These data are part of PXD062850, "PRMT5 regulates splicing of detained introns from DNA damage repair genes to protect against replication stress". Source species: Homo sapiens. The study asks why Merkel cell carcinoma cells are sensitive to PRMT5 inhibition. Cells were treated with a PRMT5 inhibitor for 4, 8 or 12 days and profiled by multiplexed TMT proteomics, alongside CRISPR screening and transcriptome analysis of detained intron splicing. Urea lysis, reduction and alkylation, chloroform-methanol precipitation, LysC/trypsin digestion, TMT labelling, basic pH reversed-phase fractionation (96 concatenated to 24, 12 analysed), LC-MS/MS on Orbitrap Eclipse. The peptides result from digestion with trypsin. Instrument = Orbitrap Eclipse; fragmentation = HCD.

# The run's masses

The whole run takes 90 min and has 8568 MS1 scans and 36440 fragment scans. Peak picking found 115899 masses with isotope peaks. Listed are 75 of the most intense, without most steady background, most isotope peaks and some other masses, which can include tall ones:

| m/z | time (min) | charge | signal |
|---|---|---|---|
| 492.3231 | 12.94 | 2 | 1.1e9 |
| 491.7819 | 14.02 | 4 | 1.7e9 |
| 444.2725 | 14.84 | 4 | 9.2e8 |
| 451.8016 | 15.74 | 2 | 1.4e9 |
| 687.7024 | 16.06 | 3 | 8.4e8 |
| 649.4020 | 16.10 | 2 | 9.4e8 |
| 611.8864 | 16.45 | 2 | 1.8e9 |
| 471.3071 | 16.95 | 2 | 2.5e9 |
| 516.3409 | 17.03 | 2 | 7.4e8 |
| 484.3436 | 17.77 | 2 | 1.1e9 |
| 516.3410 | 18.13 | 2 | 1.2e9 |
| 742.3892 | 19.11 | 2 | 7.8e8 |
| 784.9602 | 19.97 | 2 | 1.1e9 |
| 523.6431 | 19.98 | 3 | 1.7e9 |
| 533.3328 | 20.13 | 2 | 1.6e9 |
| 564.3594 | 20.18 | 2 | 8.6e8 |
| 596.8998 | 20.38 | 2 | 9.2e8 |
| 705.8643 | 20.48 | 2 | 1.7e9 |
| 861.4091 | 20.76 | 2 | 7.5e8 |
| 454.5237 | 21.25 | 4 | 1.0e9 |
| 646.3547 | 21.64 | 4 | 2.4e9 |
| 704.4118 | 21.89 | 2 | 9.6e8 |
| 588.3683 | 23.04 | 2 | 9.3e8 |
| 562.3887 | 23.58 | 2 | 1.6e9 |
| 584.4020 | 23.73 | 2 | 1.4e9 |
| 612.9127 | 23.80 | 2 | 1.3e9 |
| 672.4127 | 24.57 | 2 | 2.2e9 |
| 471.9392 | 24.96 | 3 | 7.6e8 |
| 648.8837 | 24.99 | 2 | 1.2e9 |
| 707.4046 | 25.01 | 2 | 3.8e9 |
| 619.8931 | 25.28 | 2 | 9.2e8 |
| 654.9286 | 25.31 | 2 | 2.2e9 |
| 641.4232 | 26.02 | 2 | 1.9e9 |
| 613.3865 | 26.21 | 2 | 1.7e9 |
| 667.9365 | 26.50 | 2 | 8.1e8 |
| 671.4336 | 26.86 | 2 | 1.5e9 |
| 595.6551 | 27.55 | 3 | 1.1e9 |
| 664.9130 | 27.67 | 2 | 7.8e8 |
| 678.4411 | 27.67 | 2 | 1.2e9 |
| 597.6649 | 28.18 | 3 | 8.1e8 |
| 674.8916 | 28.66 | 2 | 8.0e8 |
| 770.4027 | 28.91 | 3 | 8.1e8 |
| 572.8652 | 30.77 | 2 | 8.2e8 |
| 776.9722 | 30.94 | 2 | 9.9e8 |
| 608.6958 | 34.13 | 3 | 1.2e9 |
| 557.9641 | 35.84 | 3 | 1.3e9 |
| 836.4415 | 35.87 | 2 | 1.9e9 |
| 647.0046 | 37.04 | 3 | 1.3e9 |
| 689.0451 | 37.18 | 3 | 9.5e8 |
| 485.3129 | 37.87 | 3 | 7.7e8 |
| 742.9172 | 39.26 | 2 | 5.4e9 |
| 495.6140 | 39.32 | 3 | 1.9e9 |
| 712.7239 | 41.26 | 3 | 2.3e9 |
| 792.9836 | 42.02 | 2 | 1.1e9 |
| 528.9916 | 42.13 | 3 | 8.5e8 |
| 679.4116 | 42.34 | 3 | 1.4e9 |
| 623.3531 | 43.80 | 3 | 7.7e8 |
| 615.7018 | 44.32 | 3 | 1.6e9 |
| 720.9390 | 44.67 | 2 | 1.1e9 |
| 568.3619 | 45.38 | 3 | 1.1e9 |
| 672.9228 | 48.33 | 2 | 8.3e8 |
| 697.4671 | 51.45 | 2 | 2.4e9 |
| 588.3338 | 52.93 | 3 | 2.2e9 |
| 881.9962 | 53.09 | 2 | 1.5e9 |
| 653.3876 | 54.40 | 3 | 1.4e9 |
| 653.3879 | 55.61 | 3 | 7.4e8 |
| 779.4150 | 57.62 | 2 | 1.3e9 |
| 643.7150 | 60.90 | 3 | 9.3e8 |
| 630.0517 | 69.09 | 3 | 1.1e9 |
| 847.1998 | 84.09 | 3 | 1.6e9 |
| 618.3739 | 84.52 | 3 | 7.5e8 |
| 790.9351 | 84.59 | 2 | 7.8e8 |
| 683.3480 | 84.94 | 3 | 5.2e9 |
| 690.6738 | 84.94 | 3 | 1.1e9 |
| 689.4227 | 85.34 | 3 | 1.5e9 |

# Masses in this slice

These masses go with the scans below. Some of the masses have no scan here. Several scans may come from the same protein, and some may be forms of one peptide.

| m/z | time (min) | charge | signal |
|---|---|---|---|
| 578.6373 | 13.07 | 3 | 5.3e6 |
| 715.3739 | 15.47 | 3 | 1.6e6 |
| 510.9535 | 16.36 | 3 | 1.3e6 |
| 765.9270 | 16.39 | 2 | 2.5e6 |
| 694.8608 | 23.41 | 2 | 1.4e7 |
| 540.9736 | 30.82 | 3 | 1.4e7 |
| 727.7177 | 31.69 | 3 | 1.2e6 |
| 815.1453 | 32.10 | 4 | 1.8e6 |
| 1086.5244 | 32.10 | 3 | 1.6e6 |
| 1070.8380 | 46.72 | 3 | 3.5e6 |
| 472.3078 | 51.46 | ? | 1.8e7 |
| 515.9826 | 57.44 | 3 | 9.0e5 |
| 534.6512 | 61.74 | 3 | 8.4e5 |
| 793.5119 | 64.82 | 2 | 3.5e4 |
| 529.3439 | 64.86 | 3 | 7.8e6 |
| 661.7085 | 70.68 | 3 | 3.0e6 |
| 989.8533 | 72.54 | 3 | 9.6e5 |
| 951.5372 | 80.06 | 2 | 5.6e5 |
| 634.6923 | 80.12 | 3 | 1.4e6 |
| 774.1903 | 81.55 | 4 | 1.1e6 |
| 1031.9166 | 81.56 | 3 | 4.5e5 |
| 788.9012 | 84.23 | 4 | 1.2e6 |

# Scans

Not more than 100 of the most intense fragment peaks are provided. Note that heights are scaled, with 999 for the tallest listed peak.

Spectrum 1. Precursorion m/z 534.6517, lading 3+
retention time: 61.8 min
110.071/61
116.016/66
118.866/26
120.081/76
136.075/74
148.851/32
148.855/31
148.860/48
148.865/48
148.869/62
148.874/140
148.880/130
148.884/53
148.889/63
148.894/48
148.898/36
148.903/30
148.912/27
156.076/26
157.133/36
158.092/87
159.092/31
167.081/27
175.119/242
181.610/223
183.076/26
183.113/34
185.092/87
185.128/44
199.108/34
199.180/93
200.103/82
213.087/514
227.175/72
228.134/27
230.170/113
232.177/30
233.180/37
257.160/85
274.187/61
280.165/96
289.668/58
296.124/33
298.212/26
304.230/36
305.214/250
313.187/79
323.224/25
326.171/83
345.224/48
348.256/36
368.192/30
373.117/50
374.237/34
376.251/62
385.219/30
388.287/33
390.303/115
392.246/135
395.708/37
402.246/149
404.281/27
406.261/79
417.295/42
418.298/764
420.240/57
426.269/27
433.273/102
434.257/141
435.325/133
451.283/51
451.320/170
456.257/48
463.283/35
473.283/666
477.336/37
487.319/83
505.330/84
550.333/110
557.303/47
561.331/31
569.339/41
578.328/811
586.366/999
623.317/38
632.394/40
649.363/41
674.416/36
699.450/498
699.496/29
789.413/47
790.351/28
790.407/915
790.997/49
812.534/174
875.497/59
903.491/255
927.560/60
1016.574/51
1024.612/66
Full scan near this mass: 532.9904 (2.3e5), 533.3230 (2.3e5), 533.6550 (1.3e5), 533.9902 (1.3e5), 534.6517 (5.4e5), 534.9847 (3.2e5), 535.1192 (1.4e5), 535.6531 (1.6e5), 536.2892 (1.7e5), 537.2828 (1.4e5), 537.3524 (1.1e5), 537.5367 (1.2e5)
Leading candidate: [+304.2071]-LC[+57.0215]PDLLLAQVR
Assignment confidence: 99%
Other candidates: none close
Source protein: DNA polymerase eta (POLH, Q9Y253)
Ions assigned: y1 = 175.119, y2 = 274.187, y3 = 402.246, y4 = 473.283, y5 = 586.366, y6 = 699.450, y7 = 812.534, y8 = 927.560, y9 = 1024.612, b1 = 418.298, b2 = 578.328, b4 = 790.407, b5 = 903.491, b6 = 1016.574, y1-NH3 = 158.092, y2-NH3 = 257.160, y3-NH3 = 385.219, y4-NH3 = 456.257, y5-NH3 = 569.339, a1 = 390.303, a2 = 550.333, a5 = 875.497, int(LA-CO) = 157.133, int(PD-CO) = 185.092, int(LA) = 185.128, int(LL-CO) = 199.180, int(AQ) = 200.103, int(PD) = 213.087, int(LL) = 227.175, int(QV) = 228.134, int(LLA) = 298.212, int(LAQ) = 313.187, int(PDL) = 326.171, int(C[+57.0215]PD) = 373.117, int(LLAQ) = 426.269, cleaved tag = 305.214

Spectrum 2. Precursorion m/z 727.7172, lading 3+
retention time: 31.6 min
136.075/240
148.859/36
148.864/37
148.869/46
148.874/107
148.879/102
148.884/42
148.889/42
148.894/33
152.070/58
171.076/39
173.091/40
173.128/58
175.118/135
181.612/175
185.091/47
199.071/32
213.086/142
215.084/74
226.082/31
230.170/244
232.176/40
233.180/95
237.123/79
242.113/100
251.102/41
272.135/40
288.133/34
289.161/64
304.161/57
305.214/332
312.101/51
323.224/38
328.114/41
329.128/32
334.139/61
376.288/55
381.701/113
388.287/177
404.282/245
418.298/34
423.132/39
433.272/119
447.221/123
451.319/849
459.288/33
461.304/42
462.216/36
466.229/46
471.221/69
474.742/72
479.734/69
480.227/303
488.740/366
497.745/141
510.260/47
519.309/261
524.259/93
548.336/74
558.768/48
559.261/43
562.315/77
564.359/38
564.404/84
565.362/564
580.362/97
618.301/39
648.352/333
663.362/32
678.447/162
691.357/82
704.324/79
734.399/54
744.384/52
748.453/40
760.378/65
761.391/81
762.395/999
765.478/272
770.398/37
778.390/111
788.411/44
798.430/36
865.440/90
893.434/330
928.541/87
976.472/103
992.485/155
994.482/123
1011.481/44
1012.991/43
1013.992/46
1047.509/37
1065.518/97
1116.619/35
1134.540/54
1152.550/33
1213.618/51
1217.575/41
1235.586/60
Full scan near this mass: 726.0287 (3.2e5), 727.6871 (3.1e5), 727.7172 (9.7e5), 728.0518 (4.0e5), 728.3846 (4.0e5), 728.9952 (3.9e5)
Leading candidate: [+304.2071]-VDENMTASTYSLNK[+304.2071]
Assignment confidence: 99%
Other candidates: none close
Source protein: Protein TANC2 (TANC2, Q9HCD6)
Ions assigned: y1 = 451.319, y2 = 565.362, y3 = 678.447, y4 = 765.478, y5 = 928.541, y7 = 1116.619, b1 = 404.282, b2 = 519.309, b3 = 648.352, b4 = 762.395, b5 = 893.434, b6 = 994.482, b7 = 1065.518, b8 = 1152.550, y2-NH3 = 548.336, y4-NH3 = 748.453, b4-H2O = 744.384, b6-H2O = 976.472, b7-H2O = 1047.509, b8-H2O = 1134.540, b9-H2O = 1235.586, a1 = 376.288, a4 = 734.399, a5 = 865.440, int(TA) = 173.091, int(YS) = 251.102, Y immonium = 136.075, cleaved tag = 305.214

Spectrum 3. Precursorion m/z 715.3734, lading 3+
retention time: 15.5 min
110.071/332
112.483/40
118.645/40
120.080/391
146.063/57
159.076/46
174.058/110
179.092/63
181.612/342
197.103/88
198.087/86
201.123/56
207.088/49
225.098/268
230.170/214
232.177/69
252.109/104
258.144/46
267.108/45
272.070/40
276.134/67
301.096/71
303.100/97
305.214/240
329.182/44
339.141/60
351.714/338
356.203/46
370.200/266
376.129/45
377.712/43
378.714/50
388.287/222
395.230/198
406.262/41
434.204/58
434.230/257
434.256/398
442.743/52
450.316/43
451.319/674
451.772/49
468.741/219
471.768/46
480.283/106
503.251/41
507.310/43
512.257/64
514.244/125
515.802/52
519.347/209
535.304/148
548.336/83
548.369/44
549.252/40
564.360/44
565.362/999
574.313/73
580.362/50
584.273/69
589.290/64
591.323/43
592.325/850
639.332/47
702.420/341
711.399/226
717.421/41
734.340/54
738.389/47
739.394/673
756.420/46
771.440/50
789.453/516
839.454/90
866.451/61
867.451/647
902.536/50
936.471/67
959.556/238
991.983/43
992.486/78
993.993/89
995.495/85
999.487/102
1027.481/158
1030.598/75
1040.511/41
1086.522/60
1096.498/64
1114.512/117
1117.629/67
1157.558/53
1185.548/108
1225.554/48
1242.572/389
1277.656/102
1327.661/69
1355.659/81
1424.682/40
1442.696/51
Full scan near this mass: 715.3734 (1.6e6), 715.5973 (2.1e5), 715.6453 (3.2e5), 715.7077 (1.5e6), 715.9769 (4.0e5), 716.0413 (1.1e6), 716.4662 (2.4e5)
Leading candidate: [+304.2071]-ETGFQC[+57.0215]SAGISHNK[+304.2071]
Assignment confidence: 99%
Other candidates: none close
Source protein: DNA polymerase eta (POLH, Q9Y253)
Ions assigned: y1 = 451.319, y2 = 565.362, y3 = 702.420, y3^2+ = 351.714, y4 = 789.453, y4^2+ = 395.230, y5 = 902.536, y5^2+ = 451.772, y6 = 959.556, y6^2+ = 480.283, y7 = 1030.598, y7^2+ = 515.802, y8 = 1117.629, y9 = 1277.656, y9^2+ = 639.332, b1 = 434.256, b2 = 535.304, b3 = 592.325, b4 = 739.394, b5 = 867.451, b6 = 1027.481, b7 = 1114.512, b8 = 1185.548, b9 = 1242.572, b10 = 1355.659, b11 = 1442.696, y2-NH3 = 548.336, y4-H2O = 771.440, y6-NH3^2+ = 471.768, b3-H2O = 574.313, b7-H2O = 1096.498, b9-NH3 = 1225.554, b11-H2O = 1424.682, a1 = 406.262, a2 = 507.310, a4 = 711.399, a5 = 839.454, a6 = 999.487, a7 = 1086.522, a8 = 1157.558, a10 = 1327.661, int(TG) = 159.076, int(SH-CO) = 197.103, int(IS) = 201.123, int(SH-H2O) = 207.088, int(SH) = 225.098, int(HN) = 252.109, int(GIS) = 258.144, int(FQ) = 276.134, int(SAGI) = 329.182, int(SHN) = 339.141, int(QC[+57.0215]S) = 376.129, int(TGFQ) = 434.204, H immonium = 110.071, F immonium = 120.080, cleaved tag = 305.214

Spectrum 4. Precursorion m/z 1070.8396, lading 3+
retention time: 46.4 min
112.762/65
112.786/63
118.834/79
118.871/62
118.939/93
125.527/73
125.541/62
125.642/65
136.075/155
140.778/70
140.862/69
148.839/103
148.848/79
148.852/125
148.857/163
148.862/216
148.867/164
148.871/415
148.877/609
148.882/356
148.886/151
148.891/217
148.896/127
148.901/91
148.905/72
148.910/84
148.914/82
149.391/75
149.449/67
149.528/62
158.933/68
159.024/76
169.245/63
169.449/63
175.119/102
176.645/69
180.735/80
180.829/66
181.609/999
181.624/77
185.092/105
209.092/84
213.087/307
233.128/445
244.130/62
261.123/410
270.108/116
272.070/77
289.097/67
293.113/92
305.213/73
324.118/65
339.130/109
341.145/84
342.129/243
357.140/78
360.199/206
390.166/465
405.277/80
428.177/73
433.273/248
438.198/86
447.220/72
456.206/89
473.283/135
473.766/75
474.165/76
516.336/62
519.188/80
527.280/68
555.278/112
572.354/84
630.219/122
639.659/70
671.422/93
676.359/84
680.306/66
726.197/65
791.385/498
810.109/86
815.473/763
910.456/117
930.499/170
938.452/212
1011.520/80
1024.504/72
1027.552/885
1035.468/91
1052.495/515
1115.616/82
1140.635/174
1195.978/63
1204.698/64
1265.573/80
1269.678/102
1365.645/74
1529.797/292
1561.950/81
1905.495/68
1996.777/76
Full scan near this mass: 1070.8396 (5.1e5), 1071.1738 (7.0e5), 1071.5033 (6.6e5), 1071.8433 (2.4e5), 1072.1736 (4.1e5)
Leading candidate: [+304.2071]-QENDFNPDEC[+57.0215]QPYELPDGSVVINAR
Assignment confidence: 99%
Other candidates: none close
Source protein: Sialidase-1 (NEU1, Q99519)
Ions assigned: y1 = 175.119, y3 = 360.199, y4 = 473.283, y5 = 572.354, y6 = 671.422, y8 = 815.473, y9 = 930.499, y10 = 1027.552, y11 = 1140.635, y12 = 1269.678, y14 = 1529.797, b1 = 433.273, b3 = 676.359, b4 = 791.385, b5 = 938.452, b6 = 1052.495, b6-NH3 = 1035.468, a1 = 405.277, a5 = 910.456, a6 = 1024.504, int(GSV) = 244.130, int(PDG) = 270.108, int(PDE-H2O) = 324.118, int(PDE) = 342.129, int(PDGS) = 357.140, int(PYE) = 390.166, int(PDGSV) = 456.206, int(PDGSVV) = 555.278, int(PDEC[+57.0215]Q) = 630.219, Y immonium = 136.075, cleaved tag = 305.213

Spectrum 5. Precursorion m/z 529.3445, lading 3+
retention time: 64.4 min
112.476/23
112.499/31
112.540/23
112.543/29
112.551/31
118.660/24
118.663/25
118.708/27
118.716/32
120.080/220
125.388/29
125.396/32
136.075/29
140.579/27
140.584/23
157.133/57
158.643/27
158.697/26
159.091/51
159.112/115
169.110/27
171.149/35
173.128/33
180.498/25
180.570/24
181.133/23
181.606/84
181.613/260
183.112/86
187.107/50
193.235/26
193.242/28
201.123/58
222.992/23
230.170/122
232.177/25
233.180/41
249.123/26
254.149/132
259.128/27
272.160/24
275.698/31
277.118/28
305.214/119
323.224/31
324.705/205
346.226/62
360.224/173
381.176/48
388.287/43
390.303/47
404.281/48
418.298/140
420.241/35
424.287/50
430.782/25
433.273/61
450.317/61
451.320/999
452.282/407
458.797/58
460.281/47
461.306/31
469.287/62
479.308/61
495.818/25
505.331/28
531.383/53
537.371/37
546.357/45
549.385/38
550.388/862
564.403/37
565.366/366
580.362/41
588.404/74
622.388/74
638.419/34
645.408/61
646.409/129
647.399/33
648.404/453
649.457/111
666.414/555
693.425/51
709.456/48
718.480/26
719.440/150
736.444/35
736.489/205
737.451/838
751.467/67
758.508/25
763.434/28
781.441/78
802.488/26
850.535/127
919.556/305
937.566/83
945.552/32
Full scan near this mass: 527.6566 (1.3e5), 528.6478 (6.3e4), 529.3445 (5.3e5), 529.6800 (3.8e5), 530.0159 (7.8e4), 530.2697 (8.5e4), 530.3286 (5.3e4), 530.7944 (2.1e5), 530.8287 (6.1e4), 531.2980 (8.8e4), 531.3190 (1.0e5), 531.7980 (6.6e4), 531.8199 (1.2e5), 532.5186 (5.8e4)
Leading candidate: [+304.2071]-FLTAISVVK[+304.2071]
Assignment confidence: 99%
Other candidates: none close
Source protein: PAX-interacting protein 1 (PAXIP1, Q6ZW49)
Ions assigned: y1 = 451.320, y2 = 550.388, y2^2+ = 275.698, y3 = 649.457, y4 = 736.489, b1 = 452.282, b2 = 565.366, b3 = 666.414, b4 = 737.451, b5 = 850.535, b6 = 937.566, y4-H2O = 718.480, b3-H2O = 648.404, b4-H2O = 719.440, b6-H2O = 919.556, a1 = 424.287, a2 = 537.371, a3 = 638.419, a4 = 709.456, int(SV-CO) = 159.112, int(IS-CO) = 173.128, int(IS-H2O) = 183.112, int(SV) = 187.107, int(IS) = 201.123, int(AIS-H2O) = 254.149, int(AIS) = 272.160, F immonium = 120.080, cleaved tag = 305.214

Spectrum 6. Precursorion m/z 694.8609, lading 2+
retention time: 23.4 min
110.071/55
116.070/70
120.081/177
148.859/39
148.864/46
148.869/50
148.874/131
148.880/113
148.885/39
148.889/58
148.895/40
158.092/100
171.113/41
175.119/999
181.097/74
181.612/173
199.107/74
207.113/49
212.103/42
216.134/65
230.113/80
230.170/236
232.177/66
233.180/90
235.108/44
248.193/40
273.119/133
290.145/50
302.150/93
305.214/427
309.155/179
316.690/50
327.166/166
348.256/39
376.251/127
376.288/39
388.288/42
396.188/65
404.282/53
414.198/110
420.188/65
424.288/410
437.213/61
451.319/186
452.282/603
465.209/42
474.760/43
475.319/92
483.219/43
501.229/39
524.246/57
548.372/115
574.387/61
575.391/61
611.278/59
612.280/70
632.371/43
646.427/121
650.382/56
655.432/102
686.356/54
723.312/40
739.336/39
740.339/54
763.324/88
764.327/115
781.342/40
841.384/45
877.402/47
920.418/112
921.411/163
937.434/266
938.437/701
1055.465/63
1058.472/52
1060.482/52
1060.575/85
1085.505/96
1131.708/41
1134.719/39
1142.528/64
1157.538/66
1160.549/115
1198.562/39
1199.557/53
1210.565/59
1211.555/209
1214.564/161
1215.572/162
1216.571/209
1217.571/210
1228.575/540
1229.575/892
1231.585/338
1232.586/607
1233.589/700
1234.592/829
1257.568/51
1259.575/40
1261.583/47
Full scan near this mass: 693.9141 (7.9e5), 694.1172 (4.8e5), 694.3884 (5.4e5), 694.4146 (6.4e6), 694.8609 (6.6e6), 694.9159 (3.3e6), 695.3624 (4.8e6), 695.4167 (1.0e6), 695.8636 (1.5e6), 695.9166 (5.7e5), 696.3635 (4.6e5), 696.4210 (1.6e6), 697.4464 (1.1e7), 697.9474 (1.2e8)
Leading candidate: [+304.2071]-FPTQSSFDR
Assignment confidence: 99%
Other candidates: none close
Source protein: Protein TANC2 (TANC2, Q9HCD6)
Ions assigned: y1 = 175.119, y2 = 290.145, y3 = 437.213, y4 = 524.246, y5 = 611.278, y6 = 739.336, y8 = 937.434, b1 = 452.282, b3 = 650.382, y1-NH3 = 158.092, y2-NH3 = 273.119, y3-NH3 = 420.188, y8-NH3 = 920.418, b3-H2O = 632.371, a1 = 424.288, int(PTQ-H2O) = 309.155, int(PTQ) = 327.166, int(PTQS) = 414.198, int(PTQSS) = 501.229, F immonium = 120.081, cleaved tag = 305.214

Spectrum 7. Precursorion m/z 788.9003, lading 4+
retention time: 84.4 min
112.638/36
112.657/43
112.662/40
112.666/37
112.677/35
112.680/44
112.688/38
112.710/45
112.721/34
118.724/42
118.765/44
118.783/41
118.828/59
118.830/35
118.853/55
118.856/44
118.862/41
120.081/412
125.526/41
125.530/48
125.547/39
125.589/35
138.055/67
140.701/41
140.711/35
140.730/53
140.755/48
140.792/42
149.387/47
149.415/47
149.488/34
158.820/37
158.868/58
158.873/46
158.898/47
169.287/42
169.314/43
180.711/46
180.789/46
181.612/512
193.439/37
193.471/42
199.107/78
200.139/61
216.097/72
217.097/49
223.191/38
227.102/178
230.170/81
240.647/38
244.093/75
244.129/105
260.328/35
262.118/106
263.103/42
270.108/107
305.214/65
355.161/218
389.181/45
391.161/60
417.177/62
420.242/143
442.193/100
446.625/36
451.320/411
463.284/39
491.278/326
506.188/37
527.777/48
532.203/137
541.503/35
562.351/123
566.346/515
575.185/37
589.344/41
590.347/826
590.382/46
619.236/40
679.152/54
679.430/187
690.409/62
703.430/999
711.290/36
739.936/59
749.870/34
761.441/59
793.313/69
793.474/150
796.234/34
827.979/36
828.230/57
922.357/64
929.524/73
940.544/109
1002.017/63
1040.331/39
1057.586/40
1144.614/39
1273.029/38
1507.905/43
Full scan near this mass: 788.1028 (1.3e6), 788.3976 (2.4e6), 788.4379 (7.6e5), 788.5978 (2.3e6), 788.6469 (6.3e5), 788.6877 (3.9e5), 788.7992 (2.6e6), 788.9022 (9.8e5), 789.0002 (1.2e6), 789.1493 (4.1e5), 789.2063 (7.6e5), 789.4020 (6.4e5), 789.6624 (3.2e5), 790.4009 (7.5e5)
Leading candidate: [+304.2071]-DAVLPEQSPGDFDFNEFFNLDK[+304.2071]
Assignment confidence: 99%
Other candidates: none close
Source protein: Eukaryotic translation initiation factor 4E transporter (EIF4ENIF1, Q9NRA8)
Ions assigned: y1 = 451.320, y2 = 566.346, y3 = 679.430, y4 = 793.474, y5 = 940.544, b1 = 420.242, b2 = 491.278, b3 = 590.347, b4 = 703.430, b6 = 929.524, b7 = 1057.586, b8 = 1144.614, a2 = 463.284, a3 = 562.351, int(PE-CO) = 199.107, int(QS) = 216.097, int(PE) = 227.102, int(NE) = 244.093, int(FN) = 262.118, int(DF) = 263.103, int(PGD) = 270.108, int(PEQ) = 355.161, int(FNE) = 391.161, int(PGDF) = 417.177, int(PEQS) = 442.193, int(DFNE) = 506.188, int(PGDFD) = 532.203, F immonium = 120.081, cleaved tag = 305.214

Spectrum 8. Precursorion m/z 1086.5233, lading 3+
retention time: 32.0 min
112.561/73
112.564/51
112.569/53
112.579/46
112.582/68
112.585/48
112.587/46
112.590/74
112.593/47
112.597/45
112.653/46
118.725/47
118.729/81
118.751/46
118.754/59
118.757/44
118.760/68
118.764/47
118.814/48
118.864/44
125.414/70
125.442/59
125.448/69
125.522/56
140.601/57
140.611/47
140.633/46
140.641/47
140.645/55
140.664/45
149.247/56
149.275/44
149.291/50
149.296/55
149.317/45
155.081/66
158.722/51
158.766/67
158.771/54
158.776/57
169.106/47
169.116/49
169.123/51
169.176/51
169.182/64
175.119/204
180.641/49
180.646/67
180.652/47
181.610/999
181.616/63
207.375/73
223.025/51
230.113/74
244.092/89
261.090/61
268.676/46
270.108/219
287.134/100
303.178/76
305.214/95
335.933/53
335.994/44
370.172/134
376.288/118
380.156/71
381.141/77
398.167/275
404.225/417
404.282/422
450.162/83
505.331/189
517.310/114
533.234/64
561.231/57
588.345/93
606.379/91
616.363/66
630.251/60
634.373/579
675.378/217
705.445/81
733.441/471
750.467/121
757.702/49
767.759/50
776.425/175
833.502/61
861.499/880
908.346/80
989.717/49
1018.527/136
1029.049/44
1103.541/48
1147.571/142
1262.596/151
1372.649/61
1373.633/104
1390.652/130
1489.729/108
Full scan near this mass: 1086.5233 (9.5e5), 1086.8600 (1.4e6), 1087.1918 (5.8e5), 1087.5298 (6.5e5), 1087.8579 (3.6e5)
Leading candidate: [+304.2071]-VTEVQPGDQYSMEVQDENQTSAITQR
Assignment confidence: 99%
Other candidates: none close
Source protein: Protein TANC2 (TANC2, Q9HCD6)
Ions assigned: y1 = 175.119, y2 = 303.178, y3 = 404.225, y4 = 517.310, y5 = 588.345, y6 = 675.378, y7 = 776.425, y9 = 1018.527, y10 = 1147.571, y11 = 1262.596, y12 = 1390.652, y13 = 1489.729, b1 = 404.282, b2 = 505.331, b3 = 634.373, b4 = 733.441, b5 = 861.499, y12-H2O = 1372.649, y12-NH3 = 1373.633, b3-H2O = 616.363, a1 = 376.288, a3 = 606.379, a4 = 705.445, a5 = 833.502, int(PG) = 155.081, int(QT) = 230.113, int(DQ) = 244.092, int(ME) = 261.090, int(PGD) = 270.108, int(QPGD) = 398.167, int(PGDQY) = 561.231, cleaved tag = 305.214

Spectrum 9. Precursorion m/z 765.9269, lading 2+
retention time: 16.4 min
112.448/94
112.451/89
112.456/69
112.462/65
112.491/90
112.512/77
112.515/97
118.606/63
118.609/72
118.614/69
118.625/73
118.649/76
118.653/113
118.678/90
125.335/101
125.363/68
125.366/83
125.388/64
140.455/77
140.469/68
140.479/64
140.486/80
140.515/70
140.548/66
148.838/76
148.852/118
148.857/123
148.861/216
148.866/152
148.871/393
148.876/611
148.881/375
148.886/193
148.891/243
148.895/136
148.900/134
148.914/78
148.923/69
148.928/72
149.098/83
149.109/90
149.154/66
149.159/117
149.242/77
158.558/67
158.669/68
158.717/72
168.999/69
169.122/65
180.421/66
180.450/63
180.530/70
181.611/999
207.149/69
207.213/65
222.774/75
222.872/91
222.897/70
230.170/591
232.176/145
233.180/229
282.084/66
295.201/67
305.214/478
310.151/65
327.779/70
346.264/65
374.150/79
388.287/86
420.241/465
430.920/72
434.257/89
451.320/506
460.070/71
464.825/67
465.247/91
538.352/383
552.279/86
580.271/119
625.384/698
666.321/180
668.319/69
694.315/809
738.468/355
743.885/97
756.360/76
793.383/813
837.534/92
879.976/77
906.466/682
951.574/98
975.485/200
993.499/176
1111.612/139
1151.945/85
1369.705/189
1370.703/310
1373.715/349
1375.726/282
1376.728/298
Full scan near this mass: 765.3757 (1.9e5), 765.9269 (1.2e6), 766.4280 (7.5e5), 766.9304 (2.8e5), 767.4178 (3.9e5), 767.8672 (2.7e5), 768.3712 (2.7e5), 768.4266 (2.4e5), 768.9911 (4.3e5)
Leading candidate: [+304.2071]-DC[+57.0215]NVISSK[+304.2071]
Assignment confidence: 99%
Other candidates: none close
Source protein: Bridge-like lipid transfer protein family member 3A (BLTP3A, Q6BDS2)
Ions assigned: y1 = 451.320, y2 = 538.352, y3 = 625.384, y4 = 738.468, y5 = 837.534, y6 = 951.574, y7 = 1111.612, b1 = 420.241, b2 = 580.271, b3 = 694.315, b4 = 793.383, b5 = 906.466, b6 = 993.499, b6-H2O = 975.485, a2 = 552.279, a3 = 666.321, int(C[+57.0215]NV) = 374.150, cleaved tag = 305.214

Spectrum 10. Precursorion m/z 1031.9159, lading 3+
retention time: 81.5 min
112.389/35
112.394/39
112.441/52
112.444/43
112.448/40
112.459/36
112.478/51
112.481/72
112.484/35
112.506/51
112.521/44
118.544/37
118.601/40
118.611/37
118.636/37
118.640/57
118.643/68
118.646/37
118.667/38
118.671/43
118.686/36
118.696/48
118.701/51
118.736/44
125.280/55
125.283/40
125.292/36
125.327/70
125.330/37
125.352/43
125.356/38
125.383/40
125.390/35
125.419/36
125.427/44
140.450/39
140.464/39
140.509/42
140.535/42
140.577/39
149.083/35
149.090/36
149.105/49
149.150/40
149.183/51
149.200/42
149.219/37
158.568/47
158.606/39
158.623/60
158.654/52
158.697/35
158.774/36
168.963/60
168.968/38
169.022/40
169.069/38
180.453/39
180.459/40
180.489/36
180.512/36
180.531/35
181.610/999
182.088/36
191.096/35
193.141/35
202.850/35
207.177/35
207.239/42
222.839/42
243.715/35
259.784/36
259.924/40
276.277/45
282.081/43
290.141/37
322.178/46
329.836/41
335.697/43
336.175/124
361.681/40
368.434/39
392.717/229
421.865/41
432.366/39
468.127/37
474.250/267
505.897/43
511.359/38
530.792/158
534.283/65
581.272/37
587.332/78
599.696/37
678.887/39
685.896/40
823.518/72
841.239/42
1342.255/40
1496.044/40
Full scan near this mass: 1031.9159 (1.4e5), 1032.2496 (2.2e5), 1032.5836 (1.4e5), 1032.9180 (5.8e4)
Leading candidate: [+304.2071]-NDHLYILLSTLEPTDAGILGTTK[+304.2071]
Assignment confidence: 90%
Other candidates: none close
Source protein: Melanoma-associated antigen D2 (MAGED2, Q9UNF1)
Ions assigned: y5 = 823.518, b2 = 534.283, b3^2+ = 336.175, b4^2+ = 392.717, b5^2+ = 474.250, b6^2+ = 530.792, b7^2+ = 587.332

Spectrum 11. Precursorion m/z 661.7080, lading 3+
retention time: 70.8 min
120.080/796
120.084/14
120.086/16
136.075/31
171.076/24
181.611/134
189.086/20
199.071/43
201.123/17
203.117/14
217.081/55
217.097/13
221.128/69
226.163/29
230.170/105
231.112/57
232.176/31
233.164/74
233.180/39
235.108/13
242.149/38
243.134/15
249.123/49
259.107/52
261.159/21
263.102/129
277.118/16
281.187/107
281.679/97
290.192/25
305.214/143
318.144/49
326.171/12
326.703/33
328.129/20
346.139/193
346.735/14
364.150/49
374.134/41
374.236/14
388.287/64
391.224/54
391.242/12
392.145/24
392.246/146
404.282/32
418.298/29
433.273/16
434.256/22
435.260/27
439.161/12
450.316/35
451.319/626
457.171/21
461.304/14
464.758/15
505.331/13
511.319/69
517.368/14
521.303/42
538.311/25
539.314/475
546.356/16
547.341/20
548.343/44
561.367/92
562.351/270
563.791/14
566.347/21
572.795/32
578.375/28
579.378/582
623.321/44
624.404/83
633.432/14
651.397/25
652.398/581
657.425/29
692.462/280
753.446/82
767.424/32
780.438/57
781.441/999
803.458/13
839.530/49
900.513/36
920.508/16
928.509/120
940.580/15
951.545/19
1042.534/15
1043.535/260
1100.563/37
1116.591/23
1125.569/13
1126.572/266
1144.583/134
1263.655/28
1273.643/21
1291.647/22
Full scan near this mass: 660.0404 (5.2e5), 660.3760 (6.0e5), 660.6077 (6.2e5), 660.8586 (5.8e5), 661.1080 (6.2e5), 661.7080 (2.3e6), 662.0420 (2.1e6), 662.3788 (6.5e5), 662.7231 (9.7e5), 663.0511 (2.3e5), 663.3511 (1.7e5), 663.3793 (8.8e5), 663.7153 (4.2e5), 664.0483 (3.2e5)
Leading candidate: [+304.2071]-SFIEFDTFIQK[+304.2071]
Assignment confidence: 99%
Other candidates: none close
Source protein: Vesicle-trafficking protein SEC22b (SEC22B, O75396)
Ions assigned: y1 = 451.319, y1^2+ = 226.163, y2 = 579.378, y2^2+ = 290.192, y3 = 692.462, y3^2+ = 346.735, y4 = 839.530, y5 = 940.580, b1 = 392.246, b2 = 539.314, b3 = 652.398, b4 = 781.441, b5 = 928.509, b6 = 1043.535, b7 = 1144.583, b8 = 1291.647, y2-H2O = 561.367, y2-NH3 = 562.351, y2-NH3^2+ = 281.679, b2-H2O = 521.303, b7-H2O = 1126.572, b8-H2O = 1273.643, a2 = 511.319, a3 = 624.404, a4 = 753.446, a5 = 900.513, a7 = 1116.591, a8 = 1263.655, int(DT-CO) = 189.086, int(DT-H2O) = 199.071, int(DT) = 217.081, int(TF-CO) = 221.128, int(TF-H2O) = 231.112, int(FI-CO) = 233.164, int(FD-CO) = 235.108, int(IQ) = 242.149, int(IE) = 243.134, int(TF) = 249.123, int(EF-H2O) = 259.107, int(FI) = 261.159, int(FD) = 263.102, int(EF) = 277.118, int(FDT-H2O) = 346.139, int(FDT) = 364.150, int(EFD-H2O) = 374.134, int(EFD) = 392.145, F immonium = 120.080, cleaved tag = 305.214

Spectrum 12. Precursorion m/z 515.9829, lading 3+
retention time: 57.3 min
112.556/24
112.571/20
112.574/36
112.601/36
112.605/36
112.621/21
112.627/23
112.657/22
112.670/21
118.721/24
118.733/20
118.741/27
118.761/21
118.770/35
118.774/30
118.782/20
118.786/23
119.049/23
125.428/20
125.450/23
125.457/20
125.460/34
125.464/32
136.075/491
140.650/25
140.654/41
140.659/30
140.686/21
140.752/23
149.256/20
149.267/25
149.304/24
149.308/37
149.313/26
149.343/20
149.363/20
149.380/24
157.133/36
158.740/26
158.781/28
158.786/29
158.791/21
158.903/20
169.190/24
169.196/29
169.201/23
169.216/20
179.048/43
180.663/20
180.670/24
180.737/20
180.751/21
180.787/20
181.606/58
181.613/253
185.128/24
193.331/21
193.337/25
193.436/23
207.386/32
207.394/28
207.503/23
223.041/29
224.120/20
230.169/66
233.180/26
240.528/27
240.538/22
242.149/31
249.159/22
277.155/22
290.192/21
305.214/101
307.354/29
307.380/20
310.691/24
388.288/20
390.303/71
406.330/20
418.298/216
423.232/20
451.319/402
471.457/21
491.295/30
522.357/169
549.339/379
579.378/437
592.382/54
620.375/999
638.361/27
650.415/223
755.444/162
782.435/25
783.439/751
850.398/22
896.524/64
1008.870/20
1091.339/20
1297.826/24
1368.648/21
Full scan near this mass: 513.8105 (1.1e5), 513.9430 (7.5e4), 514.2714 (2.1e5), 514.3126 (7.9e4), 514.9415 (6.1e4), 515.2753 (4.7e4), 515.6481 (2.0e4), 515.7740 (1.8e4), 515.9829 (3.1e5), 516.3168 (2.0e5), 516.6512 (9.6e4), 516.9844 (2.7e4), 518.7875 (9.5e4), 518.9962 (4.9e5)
Leading candidate: [+304.2071]-LMAYLAGAK[+304.2071]
Assignment confidence: 99%
Other candidates: none close
Source protein: PAX-interacting protein 1 (PAXIP1, Q6ZW49)
Ions assigned: y1 = 451.319, y2 = 522.357, y3 = 579.378, y3^2+ = 290.192, y4 = 650.415, b1 = 418.298, b2 = 549.339, b3 = 620.375, b4 = 783.439, b5 = 896.524, a1 = 390.303, a3 = 592.382, a4 = 755.444, int(LA-CO) = 157.133, int(LA) = 185.128, int(LAG) = 242.149, int(YL-CO) = 249.159, int(YL) = 277.155, Y immonium = 136.075, cleaved tag = 305.214

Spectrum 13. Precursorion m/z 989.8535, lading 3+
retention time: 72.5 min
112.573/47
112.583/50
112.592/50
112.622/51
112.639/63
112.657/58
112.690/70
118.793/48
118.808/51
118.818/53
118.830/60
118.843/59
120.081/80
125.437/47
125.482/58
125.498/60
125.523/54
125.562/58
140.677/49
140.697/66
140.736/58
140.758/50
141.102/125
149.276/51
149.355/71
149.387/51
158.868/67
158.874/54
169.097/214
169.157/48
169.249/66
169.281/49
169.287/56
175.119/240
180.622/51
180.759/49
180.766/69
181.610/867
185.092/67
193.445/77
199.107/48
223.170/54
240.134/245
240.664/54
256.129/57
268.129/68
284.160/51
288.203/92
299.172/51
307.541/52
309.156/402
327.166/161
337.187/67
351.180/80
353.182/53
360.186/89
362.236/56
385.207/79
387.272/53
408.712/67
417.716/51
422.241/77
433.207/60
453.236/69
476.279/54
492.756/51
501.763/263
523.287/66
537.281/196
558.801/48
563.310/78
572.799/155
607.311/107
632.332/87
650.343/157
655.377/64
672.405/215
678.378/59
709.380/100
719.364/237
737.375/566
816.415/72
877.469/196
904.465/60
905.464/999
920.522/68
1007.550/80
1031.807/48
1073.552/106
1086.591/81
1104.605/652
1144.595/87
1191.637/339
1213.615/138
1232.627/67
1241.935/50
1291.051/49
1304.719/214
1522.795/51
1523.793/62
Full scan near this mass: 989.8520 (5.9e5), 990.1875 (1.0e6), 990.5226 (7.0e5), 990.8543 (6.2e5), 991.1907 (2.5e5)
Leading candidate: [+304.2071]-GNSSSPAPAASITSMLSPSFTPTSVIR
Assignment confidence: 99%
Other candidates: none close
Source protein: Eukaryotic translation initiation factor 4E transporter (EIF4ENIF1, Q9NRA8)
Ions assigned: y1 = 175.119, y2 = 288.203, y3 = 387.272, y6 = 672.405, y8 = 920.522, y9 = 1007.550, y10 = 1104.605, y11 = 1191.637, y12 = 1304.719, y14 = 1522.795, b1 = 362.236, b2 = 476.279, b3 = 563.310, b4 = 650.343, b5 = 737.375, b7 = 905.464, b9 = 1073.552, b10 = 1144.595, y6-NH3 = 655.377, y10-H2O = 1086.591, y13-H2O^2+ = 709.380, b4-H2O = 632.332, b5-H2O = 719.364, b6-H2O = 816.415, b11-H2O = 1213.615, a7 = 877.469, int(PA-CO) = 141.102, int(PA) = 169.097, int(SP) = 185.092, int(TP) = 199.107, int(APA) = 240.134, int(SPA) = 256.129, int(PAAS) = 327.166, int(PAPA) = 337.187, int(SPAP) = 353.182, int(LSPS) = 385.207, int(PSFT) = 433.207, F immonium = 120.081, y14 M+1 = 1523.793

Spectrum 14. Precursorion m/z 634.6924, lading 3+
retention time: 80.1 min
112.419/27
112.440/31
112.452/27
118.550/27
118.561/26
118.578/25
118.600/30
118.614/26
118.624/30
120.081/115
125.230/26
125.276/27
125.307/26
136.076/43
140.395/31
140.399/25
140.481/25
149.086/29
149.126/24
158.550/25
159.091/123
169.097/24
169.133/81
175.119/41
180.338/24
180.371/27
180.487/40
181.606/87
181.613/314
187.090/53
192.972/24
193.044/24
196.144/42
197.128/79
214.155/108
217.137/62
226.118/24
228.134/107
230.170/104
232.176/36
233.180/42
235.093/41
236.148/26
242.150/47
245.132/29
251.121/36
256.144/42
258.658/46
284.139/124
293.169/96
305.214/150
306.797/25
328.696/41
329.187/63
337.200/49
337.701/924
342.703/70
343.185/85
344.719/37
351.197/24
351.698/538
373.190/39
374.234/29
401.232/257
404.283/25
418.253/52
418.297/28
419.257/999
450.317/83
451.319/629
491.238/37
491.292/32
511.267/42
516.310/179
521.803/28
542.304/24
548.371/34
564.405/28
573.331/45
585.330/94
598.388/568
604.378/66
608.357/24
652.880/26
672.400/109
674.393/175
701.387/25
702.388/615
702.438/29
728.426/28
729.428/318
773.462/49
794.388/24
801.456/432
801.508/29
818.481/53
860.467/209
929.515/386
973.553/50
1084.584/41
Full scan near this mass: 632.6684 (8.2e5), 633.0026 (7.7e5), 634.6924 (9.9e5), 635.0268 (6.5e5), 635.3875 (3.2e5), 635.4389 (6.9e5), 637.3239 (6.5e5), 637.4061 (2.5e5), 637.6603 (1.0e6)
Leading candidate: [+304.2071]-NPWVQIMMFK[+304.2071]
Assignment confidence: 99%
Other candidates: none close
Source protein: Small ribosomal subunit protein mS25 (MRPS25, P82663)
Ions assigned: y1 = 451.319, y2 = 598.388, y3 = 729.428, y4 = 860.467, y5 = 973.553, b1 = 419.257, b2 = 516.310, b3 = 702.388, b4 = 801.456, b5 = 929.515, y6-NH3 = 1084.584, a3 = 674.393, a4 = 773.462, int(QI-CO) = 214.155, int(IM-CO) = 217.137, int(VQ) = 228.134, int(QI) = 242.150, int(IM) = 245.132, int(PW-CO) = 256.144, int(PW) = 284.139, int(QIM) = 373.190, int(PWVQ) = 511.267, F immonium = 120.081, W immonium = 159.091, cleaved tag = 305.214

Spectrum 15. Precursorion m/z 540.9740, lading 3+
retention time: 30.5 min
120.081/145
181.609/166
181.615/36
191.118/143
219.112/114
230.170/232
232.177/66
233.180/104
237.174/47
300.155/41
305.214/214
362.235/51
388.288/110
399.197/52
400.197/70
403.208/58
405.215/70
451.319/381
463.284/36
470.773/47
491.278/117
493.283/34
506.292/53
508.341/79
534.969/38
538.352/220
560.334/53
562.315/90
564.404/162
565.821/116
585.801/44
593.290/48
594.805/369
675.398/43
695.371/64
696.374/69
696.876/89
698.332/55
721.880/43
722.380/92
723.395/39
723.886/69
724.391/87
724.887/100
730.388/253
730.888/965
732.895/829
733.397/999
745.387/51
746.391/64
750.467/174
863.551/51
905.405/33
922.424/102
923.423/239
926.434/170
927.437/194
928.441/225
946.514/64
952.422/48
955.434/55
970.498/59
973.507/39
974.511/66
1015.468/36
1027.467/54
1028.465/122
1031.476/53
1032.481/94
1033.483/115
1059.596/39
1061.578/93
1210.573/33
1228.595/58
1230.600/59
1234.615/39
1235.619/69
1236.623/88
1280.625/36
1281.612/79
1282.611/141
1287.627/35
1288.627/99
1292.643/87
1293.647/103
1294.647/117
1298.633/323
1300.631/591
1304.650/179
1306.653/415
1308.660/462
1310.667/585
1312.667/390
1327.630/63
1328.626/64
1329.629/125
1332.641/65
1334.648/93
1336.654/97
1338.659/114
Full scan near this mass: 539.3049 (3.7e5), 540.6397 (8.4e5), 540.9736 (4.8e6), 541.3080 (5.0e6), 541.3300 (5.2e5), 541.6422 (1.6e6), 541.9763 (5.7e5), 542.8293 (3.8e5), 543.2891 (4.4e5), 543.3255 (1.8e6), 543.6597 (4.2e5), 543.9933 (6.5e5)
Leading candidate: [+304.2071]-GEALSALDSK[+304.2071] and a sodium ion in place of a proton (+21.982 Da), position not fixed by the fragments
Assignment confidence: 40%
Other candidates: none close
Source protein: Vesicle-trafficking protein SEC22b (SEC22B, O75396), if the peptide is right
Ions assigned: y1 = 451.319, y2 = 538.352, y6 = 946.514, y7 = 1059.596, y8^2+ = 565.821, b1 = 362.235, b2 = 491.278, b3 = 562.315, b4 = 675.398, a2 = 463.284, prec-H2O^3+ = 534.969, cleaved tag = 305.214

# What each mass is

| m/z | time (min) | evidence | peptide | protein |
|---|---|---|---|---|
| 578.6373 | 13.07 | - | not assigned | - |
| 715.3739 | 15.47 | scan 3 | [+304.2071]-ETGFQC[+57.0215]SAGISHNK[+304.2071] | POLH |
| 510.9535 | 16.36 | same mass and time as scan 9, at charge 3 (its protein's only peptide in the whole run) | [+304.2071]-DC[+57.0215]NVISSK[+304.2071] | BLTP3A (rests on one peptide) |
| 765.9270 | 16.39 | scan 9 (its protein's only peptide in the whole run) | [+304.2071]-DC[+57.0215]NVISSK[+304.2071] | BLTP3A (rests on one peptide) |
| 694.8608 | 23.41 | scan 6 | [+304.2071]-FPTQSSFDR | TANC2 |
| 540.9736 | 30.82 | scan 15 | [+304.2071]-GEALSALDSK[+304.2071] + a sodium ion in place of a proton (+21.982 Da) (site open) (only a guess) | SEC22B, if the peptide is right |
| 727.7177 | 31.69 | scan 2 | [+304.2071]-VDENMTASTYSLNK[+304.2071] | TANC2 |
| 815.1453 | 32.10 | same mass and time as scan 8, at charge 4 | [+304.2071]-VTEVQPGDQYSMEVQDENQTSAITQR | TANC2 |
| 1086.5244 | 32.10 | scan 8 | [+304.2071]-VTEVQPGDQYSMEVQDENQTSAITQR | TANC2 |
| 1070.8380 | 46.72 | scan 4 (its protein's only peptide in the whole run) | [+304.2071]-QENDFNPDEC[+57.0215]QPYELPDGSVVINAR | NEU1 (rests on one peptide) |
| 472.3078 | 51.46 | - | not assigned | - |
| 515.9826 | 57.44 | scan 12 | [+304.2071]-LMAYLAGAK[+304.2071] | PAXIP1 |
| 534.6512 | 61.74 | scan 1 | [+304.2071]-LC[+57.0215]PDLLLAQVR | POLH |
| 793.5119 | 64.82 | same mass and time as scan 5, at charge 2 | [+304.2071]-FLTAISVVK[+304.2071] | PAXIP1 |
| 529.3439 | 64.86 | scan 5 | [+304.2071]-FLTAISVVK[+304.2071] | PAXIP1 |
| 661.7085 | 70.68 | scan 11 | [+304.2071]-SFIEFDTFIQK[+304.2071] | SEC22B |
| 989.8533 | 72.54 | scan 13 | [+304.2071]-GNSSSPAPAASITSMLSPSFTPTSVIR | EIF4ENIF1 |
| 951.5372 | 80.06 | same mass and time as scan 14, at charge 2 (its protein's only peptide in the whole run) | [+304.2071]-NPWVQIMMFK[+304.2071] | MRPS25 (rests on one peptide) |
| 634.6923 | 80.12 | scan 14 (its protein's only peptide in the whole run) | [+304.2071]-NPWVQIMMFK[+304.2071] | MRPS25 (rests on one peptide) |
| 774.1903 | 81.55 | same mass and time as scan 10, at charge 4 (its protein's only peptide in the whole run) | [+304.2071]-NDHLYILLSTLEPTDAGILGTTK[+304.2071] | MAGED2 (rests on one peptide) |
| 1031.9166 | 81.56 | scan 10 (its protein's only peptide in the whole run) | [+304.2071]-NDHLYILLSTLEPTDAGILGTTK[+304.2071] | MAGED2 (rests on one peptide) |
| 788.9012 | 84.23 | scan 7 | [+304.2071]-DAVLPEQSPGDFDFNEFFNLDK[+304.2071] | EIF4ENIF1 |

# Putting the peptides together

- Scans 1 and 3: 2 peptides of DNA polymerase eta (POLH, Q9Y253). These scans cover residues 71-81 and 207-220 of its 713 residues.
- Scans 2, 6 and 8: 3 peptides of Protein TANC2 (TANC2, Q9HCD6). These scans cover residues 102-127, 228-241 and 695-703 of its 1990 residues.
- Scans 5 and 12: 2 peptides of PAX-interacting protein 1 (PAXIP1, Q6ZW49). These scans cover residues 726-734 and 914-922 of its 1069 residues.
- Scans 7 and 13: 2 peptides of Eukaryotic translation initiation factor 4E transporter (EIF4ENIF1, Q9NRA8). These scans cover residues 294-315 and 677-703 of its 985 residues.